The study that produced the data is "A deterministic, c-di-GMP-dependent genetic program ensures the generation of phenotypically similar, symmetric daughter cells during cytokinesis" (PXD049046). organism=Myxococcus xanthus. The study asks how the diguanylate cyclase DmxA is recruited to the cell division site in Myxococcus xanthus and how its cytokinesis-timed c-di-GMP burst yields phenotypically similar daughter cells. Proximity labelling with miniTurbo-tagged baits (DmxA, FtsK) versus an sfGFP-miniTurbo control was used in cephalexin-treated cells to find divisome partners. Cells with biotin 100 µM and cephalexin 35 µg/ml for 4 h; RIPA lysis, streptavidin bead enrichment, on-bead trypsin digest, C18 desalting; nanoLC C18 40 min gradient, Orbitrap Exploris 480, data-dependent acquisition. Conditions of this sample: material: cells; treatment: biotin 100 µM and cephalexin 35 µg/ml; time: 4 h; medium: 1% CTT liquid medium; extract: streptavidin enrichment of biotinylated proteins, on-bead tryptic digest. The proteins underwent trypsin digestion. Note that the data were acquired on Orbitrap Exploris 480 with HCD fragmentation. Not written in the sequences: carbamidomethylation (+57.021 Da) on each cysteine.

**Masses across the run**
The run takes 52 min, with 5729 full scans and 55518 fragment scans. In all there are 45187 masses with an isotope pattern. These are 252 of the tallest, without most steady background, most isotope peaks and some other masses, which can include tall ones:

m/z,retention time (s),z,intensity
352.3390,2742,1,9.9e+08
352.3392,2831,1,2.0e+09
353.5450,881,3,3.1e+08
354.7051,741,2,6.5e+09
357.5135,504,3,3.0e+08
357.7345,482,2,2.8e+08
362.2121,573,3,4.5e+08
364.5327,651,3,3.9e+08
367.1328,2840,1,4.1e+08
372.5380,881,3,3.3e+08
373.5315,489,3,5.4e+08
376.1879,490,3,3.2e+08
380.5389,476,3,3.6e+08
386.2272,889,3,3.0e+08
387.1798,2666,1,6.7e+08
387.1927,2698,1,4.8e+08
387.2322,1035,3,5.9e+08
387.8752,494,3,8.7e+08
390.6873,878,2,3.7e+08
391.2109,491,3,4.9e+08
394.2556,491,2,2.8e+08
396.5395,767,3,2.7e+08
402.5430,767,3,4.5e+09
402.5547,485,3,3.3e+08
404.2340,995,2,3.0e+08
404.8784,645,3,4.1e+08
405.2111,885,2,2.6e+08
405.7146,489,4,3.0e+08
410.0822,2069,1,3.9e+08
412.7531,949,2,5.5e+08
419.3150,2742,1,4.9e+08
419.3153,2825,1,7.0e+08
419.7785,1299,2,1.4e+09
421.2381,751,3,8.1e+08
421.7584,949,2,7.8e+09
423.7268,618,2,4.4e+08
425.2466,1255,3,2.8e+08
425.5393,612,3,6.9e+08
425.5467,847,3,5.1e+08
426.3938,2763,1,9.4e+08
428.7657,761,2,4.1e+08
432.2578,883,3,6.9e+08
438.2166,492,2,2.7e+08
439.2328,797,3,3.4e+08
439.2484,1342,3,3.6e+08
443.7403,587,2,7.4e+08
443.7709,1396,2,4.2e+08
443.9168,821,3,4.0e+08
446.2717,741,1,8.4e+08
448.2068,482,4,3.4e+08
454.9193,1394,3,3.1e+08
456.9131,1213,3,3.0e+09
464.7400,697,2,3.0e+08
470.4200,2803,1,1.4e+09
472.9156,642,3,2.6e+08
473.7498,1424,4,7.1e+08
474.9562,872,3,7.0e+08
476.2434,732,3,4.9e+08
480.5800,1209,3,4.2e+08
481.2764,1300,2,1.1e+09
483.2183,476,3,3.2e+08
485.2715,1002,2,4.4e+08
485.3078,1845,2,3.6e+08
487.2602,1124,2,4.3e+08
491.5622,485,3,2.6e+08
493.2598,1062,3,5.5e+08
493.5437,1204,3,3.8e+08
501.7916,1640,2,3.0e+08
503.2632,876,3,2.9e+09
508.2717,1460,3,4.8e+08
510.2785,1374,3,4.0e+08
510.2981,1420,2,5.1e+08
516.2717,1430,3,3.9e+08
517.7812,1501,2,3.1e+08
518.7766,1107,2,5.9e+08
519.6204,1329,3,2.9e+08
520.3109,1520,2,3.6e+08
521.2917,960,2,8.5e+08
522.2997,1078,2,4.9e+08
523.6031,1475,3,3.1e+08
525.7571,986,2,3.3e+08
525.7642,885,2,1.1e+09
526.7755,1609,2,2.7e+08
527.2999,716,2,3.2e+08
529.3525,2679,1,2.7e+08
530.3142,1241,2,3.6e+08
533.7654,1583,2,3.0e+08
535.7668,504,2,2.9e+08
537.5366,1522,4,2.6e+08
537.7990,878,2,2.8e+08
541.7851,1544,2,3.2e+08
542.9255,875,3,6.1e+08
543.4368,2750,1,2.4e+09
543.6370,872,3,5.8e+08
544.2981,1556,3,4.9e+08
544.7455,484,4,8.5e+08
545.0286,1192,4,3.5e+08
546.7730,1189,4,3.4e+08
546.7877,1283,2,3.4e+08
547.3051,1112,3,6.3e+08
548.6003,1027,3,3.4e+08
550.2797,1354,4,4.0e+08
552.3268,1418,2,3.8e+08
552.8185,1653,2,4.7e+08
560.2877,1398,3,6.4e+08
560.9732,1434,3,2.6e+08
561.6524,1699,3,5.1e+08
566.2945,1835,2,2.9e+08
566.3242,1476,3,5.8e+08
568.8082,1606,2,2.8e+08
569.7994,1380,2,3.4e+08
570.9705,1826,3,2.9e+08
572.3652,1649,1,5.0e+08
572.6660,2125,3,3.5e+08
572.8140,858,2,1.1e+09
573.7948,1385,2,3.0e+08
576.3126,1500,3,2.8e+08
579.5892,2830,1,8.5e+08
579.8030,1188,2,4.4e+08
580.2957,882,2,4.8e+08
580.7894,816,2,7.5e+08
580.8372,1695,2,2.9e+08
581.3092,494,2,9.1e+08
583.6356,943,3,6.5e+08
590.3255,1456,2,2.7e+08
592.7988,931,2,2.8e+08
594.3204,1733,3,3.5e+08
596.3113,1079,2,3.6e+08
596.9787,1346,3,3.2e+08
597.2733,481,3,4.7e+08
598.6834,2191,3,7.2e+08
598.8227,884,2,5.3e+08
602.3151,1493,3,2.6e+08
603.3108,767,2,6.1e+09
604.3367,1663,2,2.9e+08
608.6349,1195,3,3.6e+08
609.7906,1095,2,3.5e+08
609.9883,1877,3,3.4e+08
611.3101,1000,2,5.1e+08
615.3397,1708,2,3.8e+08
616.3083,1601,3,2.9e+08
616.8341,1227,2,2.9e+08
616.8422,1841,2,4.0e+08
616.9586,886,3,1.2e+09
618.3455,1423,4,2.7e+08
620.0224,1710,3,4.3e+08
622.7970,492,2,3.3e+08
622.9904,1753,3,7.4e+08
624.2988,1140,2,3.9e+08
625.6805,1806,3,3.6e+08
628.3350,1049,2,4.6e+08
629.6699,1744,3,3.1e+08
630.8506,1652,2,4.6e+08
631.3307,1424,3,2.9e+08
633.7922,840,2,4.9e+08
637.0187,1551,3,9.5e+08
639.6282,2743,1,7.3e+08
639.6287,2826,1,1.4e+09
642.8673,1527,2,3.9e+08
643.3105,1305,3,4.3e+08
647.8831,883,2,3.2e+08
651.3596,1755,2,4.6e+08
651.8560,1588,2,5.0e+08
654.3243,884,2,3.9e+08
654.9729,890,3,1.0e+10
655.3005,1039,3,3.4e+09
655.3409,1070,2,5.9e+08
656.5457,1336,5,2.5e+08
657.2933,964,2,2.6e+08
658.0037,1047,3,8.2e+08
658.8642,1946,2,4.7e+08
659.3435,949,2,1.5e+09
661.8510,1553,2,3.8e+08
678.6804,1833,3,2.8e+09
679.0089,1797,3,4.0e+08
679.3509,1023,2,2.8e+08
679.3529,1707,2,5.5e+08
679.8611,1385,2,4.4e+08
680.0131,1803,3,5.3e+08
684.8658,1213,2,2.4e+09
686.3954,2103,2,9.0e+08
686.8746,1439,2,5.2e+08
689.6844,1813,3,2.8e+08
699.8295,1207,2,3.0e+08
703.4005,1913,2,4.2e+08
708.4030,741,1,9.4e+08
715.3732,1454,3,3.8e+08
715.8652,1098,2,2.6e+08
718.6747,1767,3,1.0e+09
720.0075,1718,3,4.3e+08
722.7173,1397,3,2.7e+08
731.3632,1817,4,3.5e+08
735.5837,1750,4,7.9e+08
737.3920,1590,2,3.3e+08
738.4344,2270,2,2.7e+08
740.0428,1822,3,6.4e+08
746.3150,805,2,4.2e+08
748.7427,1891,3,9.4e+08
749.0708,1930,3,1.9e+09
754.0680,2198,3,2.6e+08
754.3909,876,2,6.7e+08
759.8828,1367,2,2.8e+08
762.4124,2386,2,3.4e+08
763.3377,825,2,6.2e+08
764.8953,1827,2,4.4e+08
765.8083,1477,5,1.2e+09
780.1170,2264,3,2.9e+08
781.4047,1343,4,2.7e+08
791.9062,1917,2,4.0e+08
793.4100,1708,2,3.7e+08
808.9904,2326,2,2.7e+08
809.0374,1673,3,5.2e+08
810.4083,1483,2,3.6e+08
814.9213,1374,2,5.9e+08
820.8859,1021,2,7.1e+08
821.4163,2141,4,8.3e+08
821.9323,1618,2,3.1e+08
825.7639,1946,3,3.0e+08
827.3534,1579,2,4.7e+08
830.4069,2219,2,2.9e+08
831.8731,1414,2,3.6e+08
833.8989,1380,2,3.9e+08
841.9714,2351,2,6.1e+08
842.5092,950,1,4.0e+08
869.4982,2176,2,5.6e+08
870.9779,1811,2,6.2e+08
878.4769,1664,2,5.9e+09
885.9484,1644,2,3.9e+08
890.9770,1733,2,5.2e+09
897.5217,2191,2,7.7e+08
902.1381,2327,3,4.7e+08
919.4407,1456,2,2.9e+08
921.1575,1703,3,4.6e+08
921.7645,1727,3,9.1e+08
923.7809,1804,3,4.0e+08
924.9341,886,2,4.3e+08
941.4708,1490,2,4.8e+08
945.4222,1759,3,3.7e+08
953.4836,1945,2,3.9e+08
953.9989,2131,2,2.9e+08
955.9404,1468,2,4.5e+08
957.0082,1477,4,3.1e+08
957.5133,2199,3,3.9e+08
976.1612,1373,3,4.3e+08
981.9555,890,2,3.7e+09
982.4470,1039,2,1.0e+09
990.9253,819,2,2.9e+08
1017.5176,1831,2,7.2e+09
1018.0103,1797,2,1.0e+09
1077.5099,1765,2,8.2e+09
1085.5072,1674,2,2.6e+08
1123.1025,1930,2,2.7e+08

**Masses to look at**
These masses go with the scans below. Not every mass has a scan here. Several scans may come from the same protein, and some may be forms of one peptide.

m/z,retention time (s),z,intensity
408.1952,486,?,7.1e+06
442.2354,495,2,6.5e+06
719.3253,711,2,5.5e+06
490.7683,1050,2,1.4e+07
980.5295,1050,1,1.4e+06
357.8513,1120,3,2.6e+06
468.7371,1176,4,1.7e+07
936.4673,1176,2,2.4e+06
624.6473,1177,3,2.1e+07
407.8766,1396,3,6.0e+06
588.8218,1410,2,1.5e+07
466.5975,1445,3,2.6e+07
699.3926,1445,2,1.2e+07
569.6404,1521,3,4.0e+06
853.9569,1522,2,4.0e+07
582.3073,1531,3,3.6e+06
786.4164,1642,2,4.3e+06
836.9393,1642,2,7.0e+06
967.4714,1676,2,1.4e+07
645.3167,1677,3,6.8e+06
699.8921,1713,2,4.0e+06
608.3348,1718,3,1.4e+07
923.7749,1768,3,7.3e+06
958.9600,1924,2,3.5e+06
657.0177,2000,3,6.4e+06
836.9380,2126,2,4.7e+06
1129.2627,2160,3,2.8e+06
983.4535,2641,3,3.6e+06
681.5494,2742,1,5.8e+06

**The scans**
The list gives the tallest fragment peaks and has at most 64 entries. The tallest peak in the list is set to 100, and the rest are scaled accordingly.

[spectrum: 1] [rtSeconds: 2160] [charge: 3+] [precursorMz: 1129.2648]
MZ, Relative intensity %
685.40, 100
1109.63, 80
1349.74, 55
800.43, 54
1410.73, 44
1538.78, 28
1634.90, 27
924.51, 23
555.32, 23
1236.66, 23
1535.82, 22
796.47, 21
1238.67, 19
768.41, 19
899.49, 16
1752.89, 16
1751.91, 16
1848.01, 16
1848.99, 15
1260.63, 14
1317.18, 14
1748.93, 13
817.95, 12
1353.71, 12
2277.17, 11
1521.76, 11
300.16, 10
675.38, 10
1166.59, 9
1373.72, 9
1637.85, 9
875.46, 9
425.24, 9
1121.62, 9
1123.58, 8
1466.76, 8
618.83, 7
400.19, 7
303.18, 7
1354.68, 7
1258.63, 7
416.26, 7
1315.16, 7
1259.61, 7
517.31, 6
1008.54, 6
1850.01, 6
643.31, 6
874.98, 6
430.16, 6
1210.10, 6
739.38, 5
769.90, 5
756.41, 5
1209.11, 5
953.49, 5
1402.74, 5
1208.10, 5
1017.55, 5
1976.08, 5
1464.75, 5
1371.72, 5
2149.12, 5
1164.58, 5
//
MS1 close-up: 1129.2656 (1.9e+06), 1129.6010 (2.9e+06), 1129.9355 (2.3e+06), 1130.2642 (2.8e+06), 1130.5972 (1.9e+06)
Possible identities:
1. VAEVALGRPDIDIWVNVQGDEPLVDPATLQR, probability 0.99
From: 3-deoxy-manno-octulosonate cytidylyltransferase (kdsB, Q1DDB3)
Matched peaks: 685.40 is y6; 1109.63 is y10; 1349.74 is b13; 800.43 is y7; 1410.73 is y13; 1538.78 is y14; 1634.90 is b15; 924.51 is b17++; 555.32 is y10++; 1236.66 is b12; 1535.82 is b14; 796.47 is b8; 1238.67 is y11; 768.41 is b14++; 899.49 is y8; 1751.91 is y16; 1848.01 is b17; 1748.93 is b16; 817.95 is b15++; 1353.71 is y12; 2277.17 is b21; 1521.76 is y14-NH3; 300.16 is b3; 675.38 is b13++; 1373.72 is y24++; 1637.85 is y15; 425.24 is int(PLVD); 1121.62 is b11; 1123.58 is p-NH3+++; 618.83 is b12++; 303.18 is y2; 416.26 is y3; 517.31 is y4; 1008.54 is b10; 874.98 is b16++; 430.16 is int(QGDE); 769.90 is y14++; 1976.08 is b18

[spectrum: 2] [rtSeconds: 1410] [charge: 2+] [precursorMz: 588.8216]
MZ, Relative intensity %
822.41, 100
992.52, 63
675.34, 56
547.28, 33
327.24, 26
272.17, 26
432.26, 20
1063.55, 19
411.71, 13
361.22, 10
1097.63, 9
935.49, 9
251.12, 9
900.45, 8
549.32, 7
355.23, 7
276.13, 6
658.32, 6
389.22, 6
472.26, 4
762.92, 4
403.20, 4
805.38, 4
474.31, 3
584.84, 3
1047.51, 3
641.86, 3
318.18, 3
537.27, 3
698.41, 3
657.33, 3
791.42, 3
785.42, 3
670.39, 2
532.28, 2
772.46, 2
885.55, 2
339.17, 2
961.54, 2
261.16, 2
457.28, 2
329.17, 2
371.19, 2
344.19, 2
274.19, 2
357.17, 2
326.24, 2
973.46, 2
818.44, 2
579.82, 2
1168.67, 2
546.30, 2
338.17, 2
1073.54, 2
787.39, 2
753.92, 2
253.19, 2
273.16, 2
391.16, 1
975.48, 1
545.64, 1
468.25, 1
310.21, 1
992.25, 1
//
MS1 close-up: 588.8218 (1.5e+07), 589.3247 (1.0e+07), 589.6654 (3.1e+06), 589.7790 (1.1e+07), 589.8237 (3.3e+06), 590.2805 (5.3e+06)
Possible identities:
1. LAGLFQDASVR, probability 0.99
From: 3-deoxy-manno-octulosonate cytidylyltransferase (kdsB, Q1DDB3)
Matched peaks: 822.41 is y7; 992.52 is y9; 675.34 is y6; 547.28 is y5; 327.24 is a4; 432.26 is y4; 1063.55 is y10; 411.71 is y7++; 361.22 is y3; 935.49 is y8; 355.23 is b4; 276.13 is int(FQ); 658.32 is y6-NH3; 389.22 is int(LFQ); 403.20 is y7-NH3++; 805.38 is y7-NH3; 318.18 is int(GLF); 657.33 is y6-H2O; 532.28 is y10++; 261.16 is int(LF); 329.17 is y6-H2O++; 344.19 is y3-NH3; 274.19 is y2; 579.82 is p-H2O++; 338.17 is y6++; 391.16 is int(FQD); 468.25 is y8++
Probable co-eluting peptide: LQELNAPDIIIRNEK, charge 3, m/z 589.33; its peaks: 371.19 is b3; 546.30 is y4; 885.55 is y7; 1097.63 is y9; 1168.67 is y10

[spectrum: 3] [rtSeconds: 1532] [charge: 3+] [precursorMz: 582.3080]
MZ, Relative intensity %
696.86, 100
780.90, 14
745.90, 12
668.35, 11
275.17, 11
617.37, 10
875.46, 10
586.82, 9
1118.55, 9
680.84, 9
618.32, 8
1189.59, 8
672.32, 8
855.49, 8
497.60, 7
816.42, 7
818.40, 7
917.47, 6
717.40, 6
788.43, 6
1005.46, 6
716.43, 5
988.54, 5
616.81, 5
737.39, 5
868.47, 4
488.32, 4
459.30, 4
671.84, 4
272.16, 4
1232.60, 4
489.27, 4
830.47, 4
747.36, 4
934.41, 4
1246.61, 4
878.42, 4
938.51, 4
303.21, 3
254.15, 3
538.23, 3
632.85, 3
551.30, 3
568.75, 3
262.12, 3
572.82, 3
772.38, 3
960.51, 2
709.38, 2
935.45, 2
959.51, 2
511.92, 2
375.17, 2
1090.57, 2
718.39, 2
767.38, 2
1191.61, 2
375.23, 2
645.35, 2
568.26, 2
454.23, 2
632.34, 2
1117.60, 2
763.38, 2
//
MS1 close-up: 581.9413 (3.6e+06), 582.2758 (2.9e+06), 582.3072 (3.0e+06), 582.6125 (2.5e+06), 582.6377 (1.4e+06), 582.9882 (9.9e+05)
Possible identities:
1. LASLQDELSAVEADRK, probability 0.99
From: Uncharacterized protein (MXAN_1142, Q1DD71)
Matched peaks: 780.90 is y14++; 875.46 is y8; 680.84 is y12++; 618.32 is y5; 672.32 is y12-NH3++; 816.42 is y15++; 717.40 is y6; 788.43 is y7; 988.54 is y9; 616.81 is y11++; 737.39 is y13++; 671.84 is y12-H2O++; 272.16 is b3; 1232.60 is y11; 489.27 is y4; 303.21 is y2; 254.15 is b3-H2O; 772.38 is y14-NH3++; 1117.60 is y10

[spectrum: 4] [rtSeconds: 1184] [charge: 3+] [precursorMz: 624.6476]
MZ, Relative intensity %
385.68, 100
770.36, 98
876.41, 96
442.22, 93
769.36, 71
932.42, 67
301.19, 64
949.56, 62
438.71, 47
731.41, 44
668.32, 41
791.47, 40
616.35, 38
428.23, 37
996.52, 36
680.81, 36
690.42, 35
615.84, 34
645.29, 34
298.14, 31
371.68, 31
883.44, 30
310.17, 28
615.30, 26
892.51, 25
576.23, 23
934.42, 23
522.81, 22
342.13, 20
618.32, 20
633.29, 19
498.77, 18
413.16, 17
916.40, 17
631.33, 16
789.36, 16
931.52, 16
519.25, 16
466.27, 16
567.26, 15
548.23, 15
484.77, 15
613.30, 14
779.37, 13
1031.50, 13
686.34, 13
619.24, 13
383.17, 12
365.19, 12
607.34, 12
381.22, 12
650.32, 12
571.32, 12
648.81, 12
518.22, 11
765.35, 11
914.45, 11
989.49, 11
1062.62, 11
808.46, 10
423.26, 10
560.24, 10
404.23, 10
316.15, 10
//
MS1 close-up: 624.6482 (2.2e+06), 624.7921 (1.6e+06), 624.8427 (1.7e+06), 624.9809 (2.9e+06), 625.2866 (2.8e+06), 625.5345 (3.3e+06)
Possible identities:
1. TYRPDHLIPEDAYPGK, probability 0.90
From: Alkaline phosphatase (MXAN_1389, Q1DCH7)
Matched peaks: 385.68 is b6++; 770.36 is b6; 876.41 is y8; 442.22 is b7++; 301.19 is y3; 438.71 is y8++; 996.52 is b8; 883.44 is b7; 576.23 is int(PEDAY); 342.13 is int(PED); 498.77 is b8++; 413.16 is int(PEDA); 779.37 is y7; 650.32 is y6; 989.49 is y9
Probable co-eluting peptide: ADLGTTGPIIYK, charge 2, m/z 624.85; its peaks: 423.26 is y3; 690.42 is y6; 791.47 is y7; 892.51 is y8; 1062.62 is y10

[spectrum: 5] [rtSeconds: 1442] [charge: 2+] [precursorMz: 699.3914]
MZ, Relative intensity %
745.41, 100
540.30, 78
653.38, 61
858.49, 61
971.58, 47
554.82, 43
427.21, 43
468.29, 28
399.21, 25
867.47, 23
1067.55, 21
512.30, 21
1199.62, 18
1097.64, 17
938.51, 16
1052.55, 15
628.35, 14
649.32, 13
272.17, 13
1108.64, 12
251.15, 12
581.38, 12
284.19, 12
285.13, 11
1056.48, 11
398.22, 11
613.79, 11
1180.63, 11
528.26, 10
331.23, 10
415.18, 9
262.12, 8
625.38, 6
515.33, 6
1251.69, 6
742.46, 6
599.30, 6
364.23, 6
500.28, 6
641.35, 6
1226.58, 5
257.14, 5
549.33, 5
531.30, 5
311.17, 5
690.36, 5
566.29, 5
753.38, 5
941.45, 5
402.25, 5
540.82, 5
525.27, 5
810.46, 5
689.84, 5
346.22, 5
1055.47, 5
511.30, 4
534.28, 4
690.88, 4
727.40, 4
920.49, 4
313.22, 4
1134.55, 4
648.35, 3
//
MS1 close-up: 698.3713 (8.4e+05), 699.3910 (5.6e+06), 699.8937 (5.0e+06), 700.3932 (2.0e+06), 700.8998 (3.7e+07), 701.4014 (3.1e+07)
Possible identities:
1. AAFHLIPSTEIAK, probability 0.99
From: Alkaline phosphatase (MXAN_1389, Q1DCH7)
Matched peaks: 745.41 is y7; 540.30 is b5; 653.38 is b6; 858.49 is y8; 971.58 is y9; 554.82 is y10++; 427.21 is b4; 399.21 is a4; 1067.55 is b10; 512.30 is a5; 938.51 is b9; 628.35 is y11++; 1108.64 is y10; 251.15 is int(HL); 398.22 is int(FHL); 1180.63 is b11; 528.26 is int(PSTEI); 331.23 is y3; 625.38 is a6; 599.30 is int(PSTEIA); 364.23 is int(HLI); 525.27 is b10-H2O++; 511.30 is int(FHLI); 534.28 is b10++; 690.88 is p-NH3++; 727.40 is y7-H2O; 313.22 is y3-H2O; 648.35 is y6

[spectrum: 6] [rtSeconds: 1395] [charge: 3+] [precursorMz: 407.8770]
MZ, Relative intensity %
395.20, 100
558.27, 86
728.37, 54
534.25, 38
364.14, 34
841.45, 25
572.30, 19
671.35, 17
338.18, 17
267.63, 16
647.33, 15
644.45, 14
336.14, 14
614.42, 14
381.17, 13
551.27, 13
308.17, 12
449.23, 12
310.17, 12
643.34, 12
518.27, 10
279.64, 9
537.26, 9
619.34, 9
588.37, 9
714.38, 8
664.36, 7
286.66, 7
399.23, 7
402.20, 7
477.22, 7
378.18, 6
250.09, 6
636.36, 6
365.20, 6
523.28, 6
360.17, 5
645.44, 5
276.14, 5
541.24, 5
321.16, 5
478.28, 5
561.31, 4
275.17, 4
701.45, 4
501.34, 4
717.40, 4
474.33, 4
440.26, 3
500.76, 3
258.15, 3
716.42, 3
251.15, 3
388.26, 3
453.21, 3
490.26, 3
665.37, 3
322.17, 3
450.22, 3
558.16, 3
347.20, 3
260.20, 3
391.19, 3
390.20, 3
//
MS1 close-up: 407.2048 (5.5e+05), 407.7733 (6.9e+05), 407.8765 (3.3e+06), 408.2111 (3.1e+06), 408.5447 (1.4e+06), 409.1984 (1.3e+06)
Possible identities:
1. WGHIGLYGYR, probability 0.99
From: 3-deoxy-manno-octulosonate cytidylyltransferase (kdsB, Q1DDB3)
Matched peaks: 395.20 is y3; 558.27 is y4; 728.37 is y6; 841.45 is y7; 671.35 is y5; 338.18 is y2; 381.17 is b3; 551.27 is b5; 308.17 is int(GHI); 518.27 is y9++; 279.64 is y4++; 664.36 is b6; 402.20 is p-NH3+++; 378.18 is y3-NH3; 636.36 is a6; 365.20 is int(GHIG); 523.28 is a5; 276.14 is b5++; 541.24 is y4-NH3; 321.16 is y2-NH3; 251.15 is int(HI)

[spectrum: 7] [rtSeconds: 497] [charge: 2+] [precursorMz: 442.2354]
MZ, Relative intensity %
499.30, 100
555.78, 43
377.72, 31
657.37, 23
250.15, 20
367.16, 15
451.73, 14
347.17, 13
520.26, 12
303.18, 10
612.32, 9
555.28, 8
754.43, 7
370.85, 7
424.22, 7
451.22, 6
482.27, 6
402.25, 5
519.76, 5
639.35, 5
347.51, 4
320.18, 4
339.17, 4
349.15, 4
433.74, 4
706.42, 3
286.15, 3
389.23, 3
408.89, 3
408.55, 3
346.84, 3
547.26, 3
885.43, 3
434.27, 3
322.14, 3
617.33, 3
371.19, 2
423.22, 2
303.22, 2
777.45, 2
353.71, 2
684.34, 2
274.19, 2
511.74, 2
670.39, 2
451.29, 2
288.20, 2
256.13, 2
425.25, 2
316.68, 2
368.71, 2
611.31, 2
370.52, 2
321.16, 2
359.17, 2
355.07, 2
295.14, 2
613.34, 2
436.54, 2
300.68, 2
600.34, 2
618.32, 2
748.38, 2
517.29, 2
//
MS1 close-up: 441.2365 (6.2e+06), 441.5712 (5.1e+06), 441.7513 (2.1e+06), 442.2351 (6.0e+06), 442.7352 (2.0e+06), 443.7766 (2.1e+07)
Possible identities:
1. EPGTPVQR, probability 0.99
From: 3-deoxy-manno-octulosonate cytidylyltransferase (kdsB, Q1DDB3)
Matched peaks: 499.30 is y4; 657.37 is y6; 250.15 is y4++; 367.16 is b4-H2O; 303.18 is y2; 482.27 is y4-NH3; 402.25 is y3; 639.35 is y6-H2O; 320.18 is y6-H2O++; 286.15 is y2-NH3; 256.13 is a3; 368.71 is y7-H2O++; 300.68 is y5++; 600.34 is y5

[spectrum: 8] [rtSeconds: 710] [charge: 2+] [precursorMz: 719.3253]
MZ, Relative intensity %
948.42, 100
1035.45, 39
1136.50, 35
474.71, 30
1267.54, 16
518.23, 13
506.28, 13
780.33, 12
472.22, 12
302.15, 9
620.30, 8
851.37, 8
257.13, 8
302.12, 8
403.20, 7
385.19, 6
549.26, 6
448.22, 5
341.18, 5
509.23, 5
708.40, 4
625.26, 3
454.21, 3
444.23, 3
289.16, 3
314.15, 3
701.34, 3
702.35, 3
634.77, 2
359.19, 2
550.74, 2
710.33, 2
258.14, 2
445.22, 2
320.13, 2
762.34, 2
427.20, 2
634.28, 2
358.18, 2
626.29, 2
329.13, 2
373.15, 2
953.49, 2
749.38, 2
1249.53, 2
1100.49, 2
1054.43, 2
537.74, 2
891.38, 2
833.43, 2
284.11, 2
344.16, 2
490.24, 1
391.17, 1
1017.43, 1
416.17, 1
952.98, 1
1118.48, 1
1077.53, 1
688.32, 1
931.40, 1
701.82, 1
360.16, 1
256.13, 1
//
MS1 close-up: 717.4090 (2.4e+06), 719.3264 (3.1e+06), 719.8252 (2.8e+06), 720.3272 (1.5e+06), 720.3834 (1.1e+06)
Possible identities:
1. AVMTSPACATGTDR, probability 0.99
From: 3-deoxy-manno-octulosonate cytidylyltransferase (kdsB, Q1DDB3)
Matched peaks: 948.42 is y9; 1035.45 is y10; 1136.50 is y11; 474.71 is y9++; 1267.54 is y12; 518.23 is y10++; 780.33 is y7; 472.22 is b5-H2O; 302.15 is b3; 620.30 is y6; 851.37 is y8; 302.12 is int(MTS-H2O); 403.20 is b4; 385.19 is b4-H2O; 549.26 is y5; 448.22 is y4; 509.23 is y10-H2O++; 625.26 is y12-H2O++; 634.77 is y12++ M+1; 710.33 is p-H2O++; 320.13 is int(MTS); 634.28 is y12++; 329.13 is int(PAC); 1249.53 is y12-H2O; 490.24 is b5; 1017.43 is y10-H2O; 1118.48 is y11-H2O; 931.40 is y9-NH3; 256.13 is int(SPA)

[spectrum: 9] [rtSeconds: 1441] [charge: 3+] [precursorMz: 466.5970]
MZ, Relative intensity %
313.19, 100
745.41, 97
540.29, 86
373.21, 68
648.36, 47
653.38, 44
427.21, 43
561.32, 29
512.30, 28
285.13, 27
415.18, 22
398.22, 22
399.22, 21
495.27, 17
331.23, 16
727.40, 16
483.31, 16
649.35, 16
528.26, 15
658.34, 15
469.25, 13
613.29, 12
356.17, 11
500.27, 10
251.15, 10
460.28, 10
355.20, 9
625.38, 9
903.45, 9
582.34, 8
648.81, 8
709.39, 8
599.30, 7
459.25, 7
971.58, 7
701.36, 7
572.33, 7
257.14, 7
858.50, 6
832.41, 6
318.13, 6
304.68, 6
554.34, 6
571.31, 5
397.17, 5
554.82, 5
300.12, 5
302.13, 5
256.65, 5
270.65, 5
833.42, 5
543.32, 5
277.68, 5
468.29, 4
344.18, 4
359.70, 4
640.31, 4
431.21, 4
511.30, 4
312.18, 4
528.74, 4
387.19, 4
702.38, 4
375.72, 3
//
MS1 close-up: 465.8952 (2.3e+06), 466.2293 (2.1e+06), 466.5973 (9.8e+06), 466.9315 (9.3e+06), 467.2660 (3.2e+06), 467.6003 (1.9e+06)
The same neutral mass as scan 5, in a different charge state and at about the same time. The peaks in common include that scan's b5, b6, y3, y6, y7, y8, y9 and y10++.
Possible identities:
1. AAFHLIPSTEIAK, probability 0.99
From: Alkaline phosphatase (MXAN_1389, Q1DCH7)
Matched peaks: 745.41 is y7; 540.29 is b5; 373.21 is y7++; 648.36 is y6; 653.38 is b6; 427.21 is b4; 561.32 is y5; 512.30 is a5; 285.13 is int(FH); 415.18 is int(PSTE); 398.22 is int(FHL); 399.22 is a4; 331.23 is y3; 727.40 is y7-H2O; 469.25 is int(AFHL); 356.17 is int(AFH); 251.15 is int(HL); 460.28 is y4; 625.38 is a6; 599.30 is int(PSTEIA); 971.58 is y9; 257.14 is int(FH-CO); 858.50 is y8; 318.13 is int(STE); 554.82 is y10++; 300.12 is int(STE-H2O); 270.65 is b5++; 543.32 is y5-H2O; 344.18 is int(TEI); 431.21 is int(STEI); 511.30 is int(FHLI); 375.72 is b7++

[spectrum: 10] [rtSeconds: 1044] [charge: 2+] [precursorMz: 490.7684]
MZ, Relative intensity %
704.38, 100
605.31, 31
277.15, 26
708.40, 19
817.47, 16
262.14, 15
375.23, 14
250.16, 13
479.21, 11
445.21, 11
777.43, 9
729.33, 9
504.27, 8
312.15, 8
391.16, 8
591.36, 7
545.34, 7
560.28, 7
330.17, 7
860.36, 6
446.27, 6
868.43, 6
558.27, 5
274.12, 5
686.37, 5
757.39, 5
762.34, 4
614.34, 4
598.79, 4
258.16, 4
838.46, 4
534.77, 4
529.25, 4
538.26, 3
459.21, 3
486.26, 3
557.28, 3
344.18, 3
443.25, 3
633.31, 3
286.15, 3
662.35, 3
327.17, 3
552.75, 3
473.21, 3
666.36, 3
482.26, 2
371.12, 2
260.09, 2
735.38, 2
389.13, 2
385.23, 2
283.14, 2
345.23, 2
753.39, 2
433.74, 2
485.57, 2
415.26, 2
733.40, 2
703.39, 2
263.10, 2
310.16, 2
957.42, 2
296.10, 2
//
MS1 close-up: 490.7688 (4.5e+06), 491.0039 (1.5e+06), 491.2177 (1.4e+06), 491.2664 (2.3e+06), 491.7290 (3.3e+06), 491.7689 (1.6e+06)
Possible identities:
1. YIVTELDK, probability 0.99
From: Alkaline phosphatase (MXAN_1389, Q1DCH7)
Matched peaks: 704.38 is y6; 605.31 is y5; 277.15 is b2; 817.47 is y7; 262.14 is y2; 375.23 is y3; 504.27 is y4; 312.15 is int(VTE-H2O); 330.17 is int(VTE); 459.21 is int(TELD); 486.26 is y4-H2O; 344.18 is y6-NH3++; 443.25 is int(IVTE)

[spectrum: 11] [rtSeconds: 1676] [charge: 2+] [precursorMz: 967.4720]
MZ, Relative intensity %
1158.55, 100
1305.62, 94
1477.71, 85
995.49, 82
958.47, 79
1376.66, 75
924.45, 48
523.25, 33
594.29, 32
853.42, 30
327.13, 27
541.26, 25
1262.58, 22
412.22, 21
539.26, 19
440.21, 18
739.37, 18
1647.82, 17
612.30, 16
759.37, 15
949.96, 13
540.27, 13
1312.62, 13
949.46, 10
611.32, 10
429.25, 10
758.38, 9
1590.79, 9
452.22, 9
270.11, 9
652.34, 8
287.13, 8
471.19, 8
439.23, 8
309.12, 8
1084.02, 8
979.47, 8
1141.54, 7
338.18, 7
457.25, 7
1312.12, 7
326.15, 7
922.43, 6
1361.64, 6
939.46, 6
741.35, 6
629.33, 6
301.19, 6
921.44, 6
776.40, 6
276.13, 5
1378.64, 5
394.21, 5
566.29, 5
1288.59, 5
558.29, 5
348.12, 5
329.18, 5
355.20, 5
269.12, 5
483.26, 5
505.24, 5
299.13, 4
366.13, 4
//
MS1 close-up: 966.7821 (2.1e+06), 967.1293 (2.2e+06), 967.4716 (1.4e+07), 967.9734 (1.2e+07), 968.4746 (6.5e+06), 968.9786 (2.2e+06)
Possible identities:
1. QGTGLTAFYAANSLSNYR, probability 0.99
From: Alkaline phosphatase (MXAN_1389, Q1DCH7)
Matched peaks: 1158.55 is y10; 1305.62 is y11; 1477.71 is y13; 995.49 is y9; 958.47 is p-H2O++; 1376.66 is y12; 924.45 is y8; 853.42 is y7; 327.13 is b4-NH3; 541.26 is b6-NH3; 539.26 is y4; 440.21 is b5-NH3; 739.37 is y6; 1647.82 is y15; 612.30 is b7-NH3; 759.37 is b8-NH3; 540.27 is b6-H2O; 611.32 is b7-H2O; 429.25 is a5; 758.38 is b8-H2O; 1590.79 is y14; 452.22 is y3; 270.11 is b3-NH3; 652.34 is y5; 287.13 is b3; 439.23 is b5-H2O; 1141.54 is y10-NH3; 338.18 is y2; 457.25 is b5; 326.15 is b4-H2O; 922.43 is b9-NH3; 939.46 is b9; 629.33 is b7; 921.44 is b9-H2O; 776.40 is b8; 1288.59 is y11-NH3; 558.29 is b6; 329.18 is int(GTGL); 269.12 is b3-H2O

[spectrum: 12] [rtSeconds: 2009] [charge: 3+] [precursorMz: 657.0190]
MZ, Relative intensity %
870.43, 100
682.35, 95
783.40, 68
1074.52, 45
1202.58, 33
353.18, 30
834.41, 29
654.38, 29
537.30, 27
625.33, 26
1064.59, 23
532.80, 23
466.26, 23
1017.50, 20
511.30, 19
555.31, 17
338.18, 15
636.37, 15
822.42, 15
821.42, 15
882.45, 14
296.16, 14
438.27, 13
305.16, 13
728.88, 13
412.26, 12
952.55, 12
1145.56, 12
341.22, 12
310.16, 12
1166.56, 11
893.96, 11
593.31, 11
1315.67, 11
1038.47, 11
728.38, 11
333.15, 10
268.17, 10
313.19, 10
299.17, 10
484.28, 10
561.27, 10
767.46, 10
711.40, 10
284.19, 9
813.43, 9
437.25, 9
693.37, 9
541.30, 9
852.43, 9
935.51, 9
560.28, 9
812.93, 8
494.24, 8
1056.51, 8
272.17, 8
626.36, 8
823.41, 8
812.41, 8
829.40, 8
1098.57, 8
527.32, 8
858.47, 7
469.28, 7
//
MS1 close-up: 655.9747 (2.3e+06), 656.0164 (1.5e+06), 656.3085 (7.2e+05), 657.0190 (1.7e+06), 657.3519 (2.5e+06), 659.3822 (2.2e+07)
Possible identities:
1. ELAGLAVIGAGFSTGSTVYR, probability 0.99
From: Alkaline phosphatase (MXAN_1389, Q1DCH7)
Matched peaks: 870.43 is y8; 682.35 is y6; 783.40 is y7; 1074.52 is y10; 1202.58 is y12; 353.18 is b4-H2O; 654.38 is b7; 537.30 is b6-H2O; 625.33 is y5; 466.26 is b5-H2O; 1017.50 is y9; 555.31 is b6; 338.18 is y2; 636.37 is b7-H2O; 296.16 is b3-H2O; 952.55 is b11; 1145.56 is y11; 341.22 is int(GLAV); 1315.67 is y13; 333.15 is int(GAGF); 313.19 is int(AGLA); 299.17 is int(IGAG); 484.28 is b5; 767.46 is b8; 437.25 is y3; 852.43 is y8-H2O; 1056.51 is y10-H2O

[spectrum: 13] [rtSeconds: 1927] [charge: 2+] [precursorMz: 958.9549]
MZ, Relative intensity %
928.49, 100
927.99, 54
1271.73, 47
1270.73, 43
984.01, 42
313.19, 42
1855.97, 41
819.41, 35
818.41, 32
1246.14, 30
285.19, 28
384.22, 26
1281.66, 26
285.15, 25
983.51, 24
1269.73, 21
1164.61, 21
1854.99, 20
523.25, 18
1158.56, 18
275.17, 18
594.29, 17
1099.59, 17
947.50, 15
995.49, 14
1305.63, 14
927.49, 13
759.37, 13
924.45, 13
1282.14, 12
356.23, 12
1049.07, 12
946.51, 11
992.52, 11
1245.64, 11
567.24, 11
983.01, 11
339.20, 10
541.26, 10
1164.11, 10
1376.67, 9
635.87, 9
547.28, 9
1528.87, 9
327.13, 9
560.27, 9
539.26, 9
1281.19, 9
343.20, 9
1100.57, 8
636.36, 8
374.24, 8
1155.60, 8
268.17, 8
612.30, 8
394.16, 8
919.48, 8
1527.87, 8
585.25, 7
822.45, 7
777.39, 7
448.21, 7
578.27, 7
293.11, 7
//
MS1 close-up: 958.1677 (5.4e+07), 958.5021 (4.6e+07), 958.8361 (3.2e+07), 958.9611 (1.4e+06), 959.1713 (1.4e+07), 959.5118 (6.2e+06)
Relative to scan 11, the neutral mass is about 17.03 Da lighter. The peaks in common include that scan's y4, y8, y9, y10, y11 and y12. Moved by the same mass: that scan's b6 to 541.26, b7 to 612.30, b8 to 759.37.
Possible identities:
1. [-17.0265]-QGTGLTAFYAANSLSNYR, probability 0.90
From: Alkaline phosphatase (MXAN_1389, Q1DCH7)
Matched peaks: 523.25 is b6-H2O; 1158.56 is y10; 594.29 is b7-H2O; 995.49 is y9; 1305.63 is y11; 759.37 is b8; 924.45 is y8; 541.26 is b6; 1376.67 is y12; 327.13 is b4; 539.26 is y4; 612.30 is b7
Probable co-eluting peptide: AAAVAYETLQPDDGSLPLLKPMSEVAGK, charge 3, m/z 957.83; its peaks: 275.17 is y3; 313.19 is b4; 374.24 is y4; 384.22 is b5; 547.28 is b6; 818.41 is y8; 946.51 is y9; 1269.73 is y12

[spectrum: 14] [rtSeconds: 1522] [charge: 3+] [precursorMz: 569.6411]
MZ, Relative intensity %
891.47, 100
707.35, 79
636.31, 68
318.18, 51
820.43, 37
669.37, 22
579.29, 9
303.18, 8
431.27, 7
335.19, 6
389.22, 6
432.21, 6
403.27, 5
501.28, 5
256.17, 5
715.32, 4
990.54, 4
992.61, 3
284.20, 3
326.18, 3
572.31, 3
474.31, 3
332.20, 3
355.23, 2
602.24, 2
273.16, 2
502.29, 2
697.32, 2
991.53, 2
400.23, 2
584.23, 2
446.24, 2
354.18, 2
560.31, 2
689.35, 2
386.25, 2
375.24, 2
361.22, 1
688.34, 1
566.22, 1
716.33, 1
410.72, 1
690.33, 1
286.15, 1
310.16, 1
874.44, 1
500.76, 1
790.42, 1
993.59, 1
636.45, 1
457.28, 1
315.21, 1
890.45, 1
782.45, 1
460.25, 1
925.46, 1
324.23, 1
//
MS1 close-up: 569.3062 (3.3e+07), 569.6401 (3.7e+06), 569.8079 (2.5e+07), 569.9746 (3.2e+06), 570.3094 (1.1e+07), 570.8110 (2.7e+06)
Possible identities:
1. EAAGDSAIPLIPATGAPR, probability 0.90
From: Alkaline phosphatase (MXAN_1389, Q1DCH7)
Matched peaks: 669.37 is y7; 335.19 is y7++; 501.28 is y5; 715.32 is b8; 326.18 is y3-NH3; 572.31 is y6; 602.24 is b7; 697.32 is b8-H2O; 400.23 is y4; 584.23 is b7-H2O; 782.45 is y8; 925.46 is b10
Probable co-eluting peptide: FVALAGFEAGR, charge 2, m/z 569.31; its peaks: 303.18 is y3; 318.18 is b3; 431.27 is b4; 579.29 is y5; 636.31 is y6; 707.35 is y7; 820.43 is y8; 891.47 is y9; 990.54 is y10

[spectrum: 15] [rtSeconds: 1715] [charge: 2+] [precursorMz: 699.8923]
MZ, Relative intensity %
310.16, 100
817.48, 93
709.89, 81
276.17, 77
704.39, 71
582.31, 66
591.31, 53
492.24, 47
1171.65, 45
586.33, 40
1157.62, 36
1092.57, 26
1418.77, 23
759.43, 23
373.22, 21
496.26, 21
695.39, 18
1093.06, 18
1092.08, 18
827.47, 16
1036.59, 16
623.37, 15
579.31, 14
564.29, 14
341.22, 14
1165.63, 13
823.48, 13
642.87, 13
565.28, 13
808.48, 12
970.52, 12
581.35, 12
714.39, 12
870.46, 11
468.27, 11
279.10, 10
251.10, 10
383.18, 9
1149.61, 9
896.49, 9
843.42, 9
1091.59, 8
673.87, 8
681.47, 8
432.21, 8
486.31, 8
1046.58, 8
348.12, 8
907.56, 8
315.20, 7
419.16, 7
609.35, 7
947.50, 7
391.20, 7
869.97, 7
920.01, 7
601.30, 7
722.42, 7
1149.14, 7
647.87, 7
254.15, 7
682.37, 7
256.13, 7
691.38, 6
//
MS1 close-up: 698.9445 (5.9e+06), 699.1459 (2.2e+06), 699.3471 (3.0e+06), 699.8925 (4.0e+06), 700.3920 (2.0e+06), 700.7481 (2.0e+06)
Possible identities:
1. NLK[+226.0776]LLVTDTR, probability 0.90
From: Alkaline phosphatase (MXAN_1389, Q1DCH7)
Matched peaks: 817.48 is y7; 276.17 is y2; 704.39 is y6; 582.31 is b3; 591.31 is y5; 492.24 is y4; 1171.65 is y8; 586.33 is y8++; 695.39 is b4; 564.29 is b3-H2O; 642.87 is y9++; 565.28 is b3-NH3; 808.48 is b5; 581.35 is int(LK[+226.0776]L); 468.27 is int(LK[+226.0776]); 391.20 is y3; 691.38 is p-NH3++

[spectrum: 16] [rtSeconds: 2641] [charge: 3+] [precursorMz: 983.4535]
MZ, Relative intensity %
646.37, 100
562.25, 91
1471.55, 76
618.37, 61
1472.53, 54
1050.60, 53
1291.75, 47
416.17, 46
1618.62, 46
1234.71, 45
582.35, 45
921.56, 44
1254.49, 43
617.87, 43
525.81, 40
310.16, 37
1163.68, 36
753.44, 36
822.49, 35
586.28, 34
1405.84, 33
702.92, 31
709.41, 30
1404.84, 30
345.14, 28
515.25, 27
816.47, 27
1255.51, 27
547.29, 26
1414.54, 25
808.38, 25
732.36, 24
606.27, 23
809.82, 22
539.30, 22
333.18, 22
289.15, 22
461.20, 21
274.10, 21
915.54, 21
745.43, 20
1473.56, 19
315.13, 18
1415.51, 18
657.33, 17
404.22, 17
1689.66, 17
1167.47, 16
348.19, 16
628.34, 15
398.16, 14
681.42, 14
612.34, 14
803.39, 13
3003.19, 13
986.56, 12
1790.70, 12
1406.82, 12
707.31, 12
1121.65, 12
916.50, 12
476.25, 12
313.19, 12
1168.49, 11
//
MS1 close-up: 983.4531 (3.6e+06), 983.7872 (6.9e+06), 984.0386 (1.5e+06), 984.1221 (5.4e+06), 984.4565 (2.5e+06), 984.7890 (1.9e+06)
Possible identities:
1. SFLQAVVAVAATTAFGCSDDETTSDAGEK, probability 0.99
From: Alkaline phosphatase (MXAN_1389, Q1DCH7)
Matched peaks: 1471.55 is y14; 1618.62 is y15; 1254.49 is y12; 816.47 is b8; 547.29 is b5; 1414.54 is y13; 808.38 is y8; 606.27 is y6; 809.82 is y15++; 333.18 is y3; 274.10 is int(SDA); 915.54 is b9; 745.43 is b7; 404.22 is y4; 1689.66 is y16; 1167.47 is y11; 348.19 is b3; 628.34 is b6-H2O; 986.56 is b10; 1790.70 is y17; 707.31 is y7; 476.25 is b4; 313.19 is int(LQA)

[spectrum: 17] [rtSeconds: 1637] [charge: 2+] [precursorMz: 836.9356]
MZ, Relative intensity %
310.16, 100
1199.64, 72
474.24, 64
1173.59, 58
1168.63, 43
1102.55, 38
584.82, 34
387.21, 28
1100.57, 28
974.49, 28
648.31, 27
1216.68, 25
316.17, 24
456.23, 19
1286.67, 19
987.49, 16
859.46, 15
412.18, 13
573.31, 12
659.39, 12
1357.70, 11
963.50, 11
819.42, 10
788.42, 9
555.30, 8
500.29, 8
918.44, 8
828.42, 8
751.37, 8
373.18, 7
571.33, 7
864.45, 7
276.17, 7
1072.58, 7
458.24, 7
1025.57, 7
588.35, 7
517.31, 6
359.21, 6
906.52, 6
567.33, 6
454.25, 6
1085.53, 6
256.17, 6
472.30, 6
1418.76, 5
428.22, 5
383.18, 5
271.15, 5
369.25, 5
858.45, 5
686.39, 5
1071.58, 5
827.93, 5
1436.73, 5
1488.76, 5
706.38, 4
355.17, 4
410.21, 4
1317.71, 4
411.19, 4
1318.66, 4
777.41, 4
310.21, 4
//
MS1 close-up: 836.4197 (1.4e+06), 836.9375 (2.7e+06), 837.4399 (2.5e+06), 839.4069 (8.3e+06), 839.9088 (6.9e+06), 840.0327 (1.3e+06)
Possible identities:
1. ALMALAQDAEAAQLTR, probability 0.99
From: DNA polymerase III subunit gamma/tau (dnaX, A0AAE6FXU6)
Matched peaks: 1173.59 is y11; 1102.55 is y10; 387.21 is b4; 974.49 is y9; 316.17 is b3; 1286.67 is y12; 859.46 is y8; 659.39 is y6; 1357.70 is y13; 788.42 is y7; 500.29 is b5; 828.42 is p-NH3++; 571.33 is b6; 276.17 is y2; 588.35 is y5; 517.31 is y4; 359.21 is a4; 1085.53 is b11; 256.17 is int(ALA); 472.30 is a5; 428.22 is int(LAQD); 827.93 is p-H2O++; 1488.76 is y14

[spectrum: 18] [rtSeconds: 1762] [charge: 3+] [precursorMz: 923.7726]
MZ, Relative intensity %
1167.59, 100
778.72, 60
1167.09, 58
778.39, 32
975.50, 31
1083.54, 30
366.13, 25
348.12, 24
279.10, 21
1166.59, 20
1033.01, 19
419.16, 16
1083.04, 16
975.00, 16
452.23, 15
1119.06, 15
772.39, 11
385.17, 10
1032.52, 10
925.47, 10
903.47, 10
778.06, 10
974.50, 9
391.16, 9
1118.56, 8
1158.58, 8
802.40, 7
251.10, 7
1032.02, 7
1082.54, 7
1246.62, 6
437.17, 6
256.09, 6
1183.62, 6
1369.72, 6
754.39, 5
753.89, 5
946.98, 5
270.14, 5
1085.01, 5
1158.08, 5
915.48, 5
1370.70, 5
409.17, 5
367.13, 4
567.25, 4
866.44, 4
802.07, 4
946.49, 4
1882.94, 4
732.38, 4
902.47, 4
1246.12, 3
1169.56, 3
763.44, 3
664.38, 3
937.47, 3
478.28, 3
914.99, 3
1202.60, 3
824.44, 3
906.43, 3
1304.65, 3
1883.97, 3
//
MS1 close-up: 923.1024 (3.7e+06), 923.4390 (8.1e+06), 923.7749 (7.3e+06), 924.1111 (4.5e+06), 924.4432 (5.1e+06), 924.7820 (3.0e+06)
Possible identities: unassigned

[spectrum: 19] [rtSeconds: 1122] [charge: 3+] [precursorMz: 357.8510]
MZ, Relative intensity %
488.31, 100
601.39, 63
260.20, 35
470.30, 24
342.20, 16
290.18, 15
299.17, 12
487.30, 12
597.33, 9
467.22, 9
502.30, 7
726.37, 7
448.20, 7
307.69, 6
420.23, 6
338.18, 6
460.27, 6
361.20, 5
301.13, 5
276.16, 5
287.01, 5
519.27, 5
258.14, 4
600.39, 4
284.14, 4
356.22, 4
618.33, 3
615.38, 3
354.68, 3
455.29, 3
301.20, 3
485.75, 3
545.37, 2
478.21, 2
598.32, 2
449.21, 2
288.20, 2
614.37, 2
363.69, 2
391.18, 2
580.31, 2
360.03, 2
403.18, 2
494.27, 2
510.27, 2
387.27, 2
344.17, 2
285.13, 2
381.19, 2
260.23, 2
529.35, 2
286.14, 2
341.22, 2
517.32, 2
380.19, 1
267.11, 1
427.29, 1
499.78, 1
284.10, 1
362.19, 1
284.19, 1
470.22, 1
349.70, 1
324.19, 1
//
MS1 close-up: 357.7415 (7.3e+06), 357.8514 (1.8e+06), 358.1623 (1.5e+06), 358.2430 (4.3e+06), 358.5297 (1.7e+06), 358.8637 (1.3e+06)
Possible identities:
1. TMIEHVWR, probability 0.90
From: 3-deoxy-manno-octulosonate cytidylyltransferase (kdsB, Q1DDB3)
Matched peaks: 299.17 is y4++; 597.33 is y4; 726.37 is y5; 420.23 is y6++; 460.27 is y3; 361.20 is y2; 354.68 is y5-H2O++; 485.75 is y7++; 363.69 is y5++; 580.31 is y4-NH3; 344.17 is y2-NH3

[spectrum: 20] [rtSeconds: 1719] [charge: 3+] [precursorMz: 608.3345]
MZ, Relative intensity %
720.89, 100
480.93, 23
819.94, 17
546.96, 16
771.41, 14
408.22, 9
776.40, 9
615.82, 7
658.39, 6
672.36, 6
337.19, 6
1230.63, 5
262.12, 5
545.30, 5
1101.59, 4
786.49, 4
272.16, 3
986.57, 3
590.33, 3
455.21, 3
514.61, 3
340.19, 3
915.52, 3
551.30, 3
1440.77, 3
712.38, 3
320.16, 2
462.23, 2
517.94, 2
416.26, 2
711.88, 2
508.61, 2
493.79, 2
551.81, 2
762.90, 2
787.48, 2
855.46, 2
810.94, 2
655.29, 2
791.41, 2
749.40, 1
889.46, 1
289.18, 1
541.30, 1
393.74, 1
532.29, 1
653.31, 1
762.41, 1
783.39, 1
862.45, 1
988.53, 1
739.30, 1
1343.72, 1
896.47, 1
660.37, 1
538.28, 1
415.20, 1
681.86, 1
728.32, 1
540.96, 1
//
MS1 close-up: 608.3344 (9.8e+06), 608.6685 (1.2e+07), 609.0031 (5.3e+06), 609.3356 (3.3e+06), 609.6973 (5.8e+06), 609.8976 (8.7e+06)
Possible identities:
1. LAPTPLEDAEKLEQLR, probability 0.99
From: 3-deoxy-manno-octulosonate cytidylyltransferase (kdsB, Q1DDB3)
Matched peaks: 720.89 is y12++; 819.94 is y14++; 546.96 is y14+++; 771.41 is y13++; 615.82 is y10++; 658.39 is y5; 672.36 is y11++; 1230.63 is y10; 545.30 is y4; 1101.59 is y9; 786.49 is y6; 986.57 is y8; 455.21 is int(PLED); 514.61 is y13+++; 340.19 is int(PLE); 915.52 is y7; 551.30 is y9++; 1440.77 is y12; 712.38 is y12-H2O++ M+1; 416.26 is y3; 711.88 is y12-H2O++; 493.79 is y8++; 762.90 is y13-NH3++; 855.46 is y15++; 810.94 is y14-H2O++; 655.29 is int(PLEDAE); 393.74 is y6++; 653.31 is int(PTPLED); 762.41 is y13-H2O++; 1343.72 is y11

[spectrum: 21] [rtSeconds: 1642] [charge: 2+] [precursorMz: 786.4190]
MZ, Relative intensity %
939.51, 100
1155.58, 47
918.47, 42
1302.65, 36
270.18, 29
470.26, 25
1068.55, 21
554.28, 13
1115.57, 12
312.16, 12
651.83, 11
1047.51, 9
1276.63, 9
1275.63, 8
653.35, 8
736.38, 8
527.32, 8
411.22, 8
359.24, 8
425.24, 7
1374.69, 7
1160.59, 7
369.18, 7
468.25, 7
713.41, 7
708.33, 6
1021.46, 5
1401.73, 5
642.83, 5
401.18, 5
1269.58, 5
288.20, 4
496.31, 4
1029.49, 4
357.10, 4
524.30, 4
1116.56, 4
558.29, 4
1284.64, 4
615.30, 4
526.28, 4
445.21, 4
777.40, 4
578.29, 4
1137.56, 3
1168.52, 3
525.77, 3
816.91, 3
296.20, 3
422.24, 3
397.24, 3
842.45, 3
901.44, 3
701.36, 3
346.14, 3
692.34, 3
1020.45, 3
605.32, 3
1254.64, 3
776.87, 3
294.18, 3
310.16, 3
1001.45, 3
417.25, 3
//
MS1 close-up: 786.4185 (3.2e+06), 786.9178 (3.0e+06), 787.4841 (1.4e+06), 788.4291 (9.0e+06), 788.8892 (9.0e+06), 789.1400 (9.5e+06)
Possible identities:
1. GIVFSEPEK[+226.0776]ALR, probability 0.90
From: Alkaline phosphatase (MXAN_1389, Q1DCH7)
Matched peaks: 939.51 is y6; 1155.58 is y8; 1302.65 is y9; 270.18 is b3; 470.26 is y6++; 1068.55 is y7; 651.83 is y9++; 359.24 is y3; 713.41 is y4; 1401.73 is y10; 642.83 is b10++; 288.20 is y2; 1284.64 is b10; 615.30 is b6-H2O; 777.40 is p-H2O++; 578.29 is y8++; 1137.56 is y8-H2O; 525.77 is y7-H2O++; 842.45 is y5; 701.36 is y10++; 417.25 is b4

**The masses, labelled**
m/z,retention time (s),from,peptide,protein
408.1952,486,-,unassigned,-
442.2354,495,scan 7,EPGTPVQR,kdsB
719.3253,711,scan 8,AVMTSPACATGTDR,kdsB
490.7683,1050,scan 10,YIVTELDK,Alkaline phosphatase (Q1DCH7)
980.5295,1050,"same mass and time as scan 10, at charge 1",YIVTELDK,Alkaline phosphatase (Q1DCH7)
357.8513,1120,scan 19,TMIEHVWR,kdsB
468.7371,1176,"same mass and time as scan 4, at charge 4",TYRPDHLIPEDAYPGK,Alkaline phosphatase (Q1DCH7)
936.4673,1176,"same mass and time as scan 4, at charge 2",TYRPDHLIPEDAYPGK,Alkaline phosphatase (Q1DCH7)
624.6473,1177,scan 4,TYRPDHLIPEDAYPGK,Alkaline phosphatase (Q1DCH7)
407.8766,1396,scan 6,WGHIGLYGYR,kdsB
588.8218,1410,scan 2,LAGLFQDASVR,kdsB
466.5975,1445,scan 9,AAFHLIPSTEIAK,Alkaline phosphatase (Q1DCH7)
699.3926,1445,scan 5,AAFHLIPSTEIAK,Alkaline phosphatase (Q1DCH7)
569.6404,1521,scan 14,EAAGDSAIPLIPATGAPR,Alkaline phosphatase (Q1DCH7)
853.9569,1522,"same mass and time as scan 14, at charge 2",EAAGDSAIPLIPATGAPR,Alkaline phosphatase (Q1DCH7)
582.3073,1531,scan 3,LASLQDELSAVEADRK,Uncharacterized protein (Q1DD71)
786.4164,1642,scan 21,GIVFSEPEK[+226.0776]ALR,Alkaline phosphatase (Q1DCH7)
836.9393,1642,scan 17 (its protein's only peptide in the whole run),ALMALAQDAEAAQLTR,dnaX (rests on one peptide)
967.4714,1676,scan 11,QGTGLTAFYAANSLSNYR,Alkaline phosphatase (Q1DCH7)
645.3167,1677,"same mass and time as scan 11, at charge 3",QGTGLTAFYAANSLSNYR,Alkaline phosphatase (Q1DCH7)
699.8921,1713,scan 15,NLK[+226.0776]LLVTDTR,Alkaline phosphatase (Q1DCH7)
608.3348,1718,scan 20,LAPTPLEDAEKLEQLR,kdsB
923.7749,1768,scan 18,unassigned,-
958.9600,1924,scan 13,[-17.0265]-QGTGLTAFYAANSLSNYR,Alkaline phosphatase (Q1DCH7)
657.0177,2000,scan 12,ELAGLAVIGAGFSTGSTVYR,Alkaline phosphatase (Q1DCH7)
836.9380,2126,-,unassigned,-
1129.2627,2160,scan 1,VAEVALGRPDIDIWVNVQGDEPLVDPATLQR,kdsB
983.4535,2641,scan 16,SFLQAVVAVAATTAFGCSDDETTSDAGEK,Alkaline phosphatase (Q1DCH7)
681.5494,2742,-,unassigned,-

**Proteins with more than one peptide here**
- Scans 1, 2, 6, 7, 8, 19 and 20: 7 peptides of 3-deoxy-manno-octulosonate cytidylyltransferase (kdsB, Q1DDB3). These scans cover residues 31-38, 69-124, 166-183 and 193-208 of its 246 residues.
- Scans 4, 5, 9, 10, 11, 12, 13, 14, 15, 16 and 21: 9 peptides of Alkaline phosphatase (MXAN_1389, Q1DCH7). These scans cover residues 34-62, 224-253, 351-376, 468-485, 642-669 and 700-712 of its 741 residues.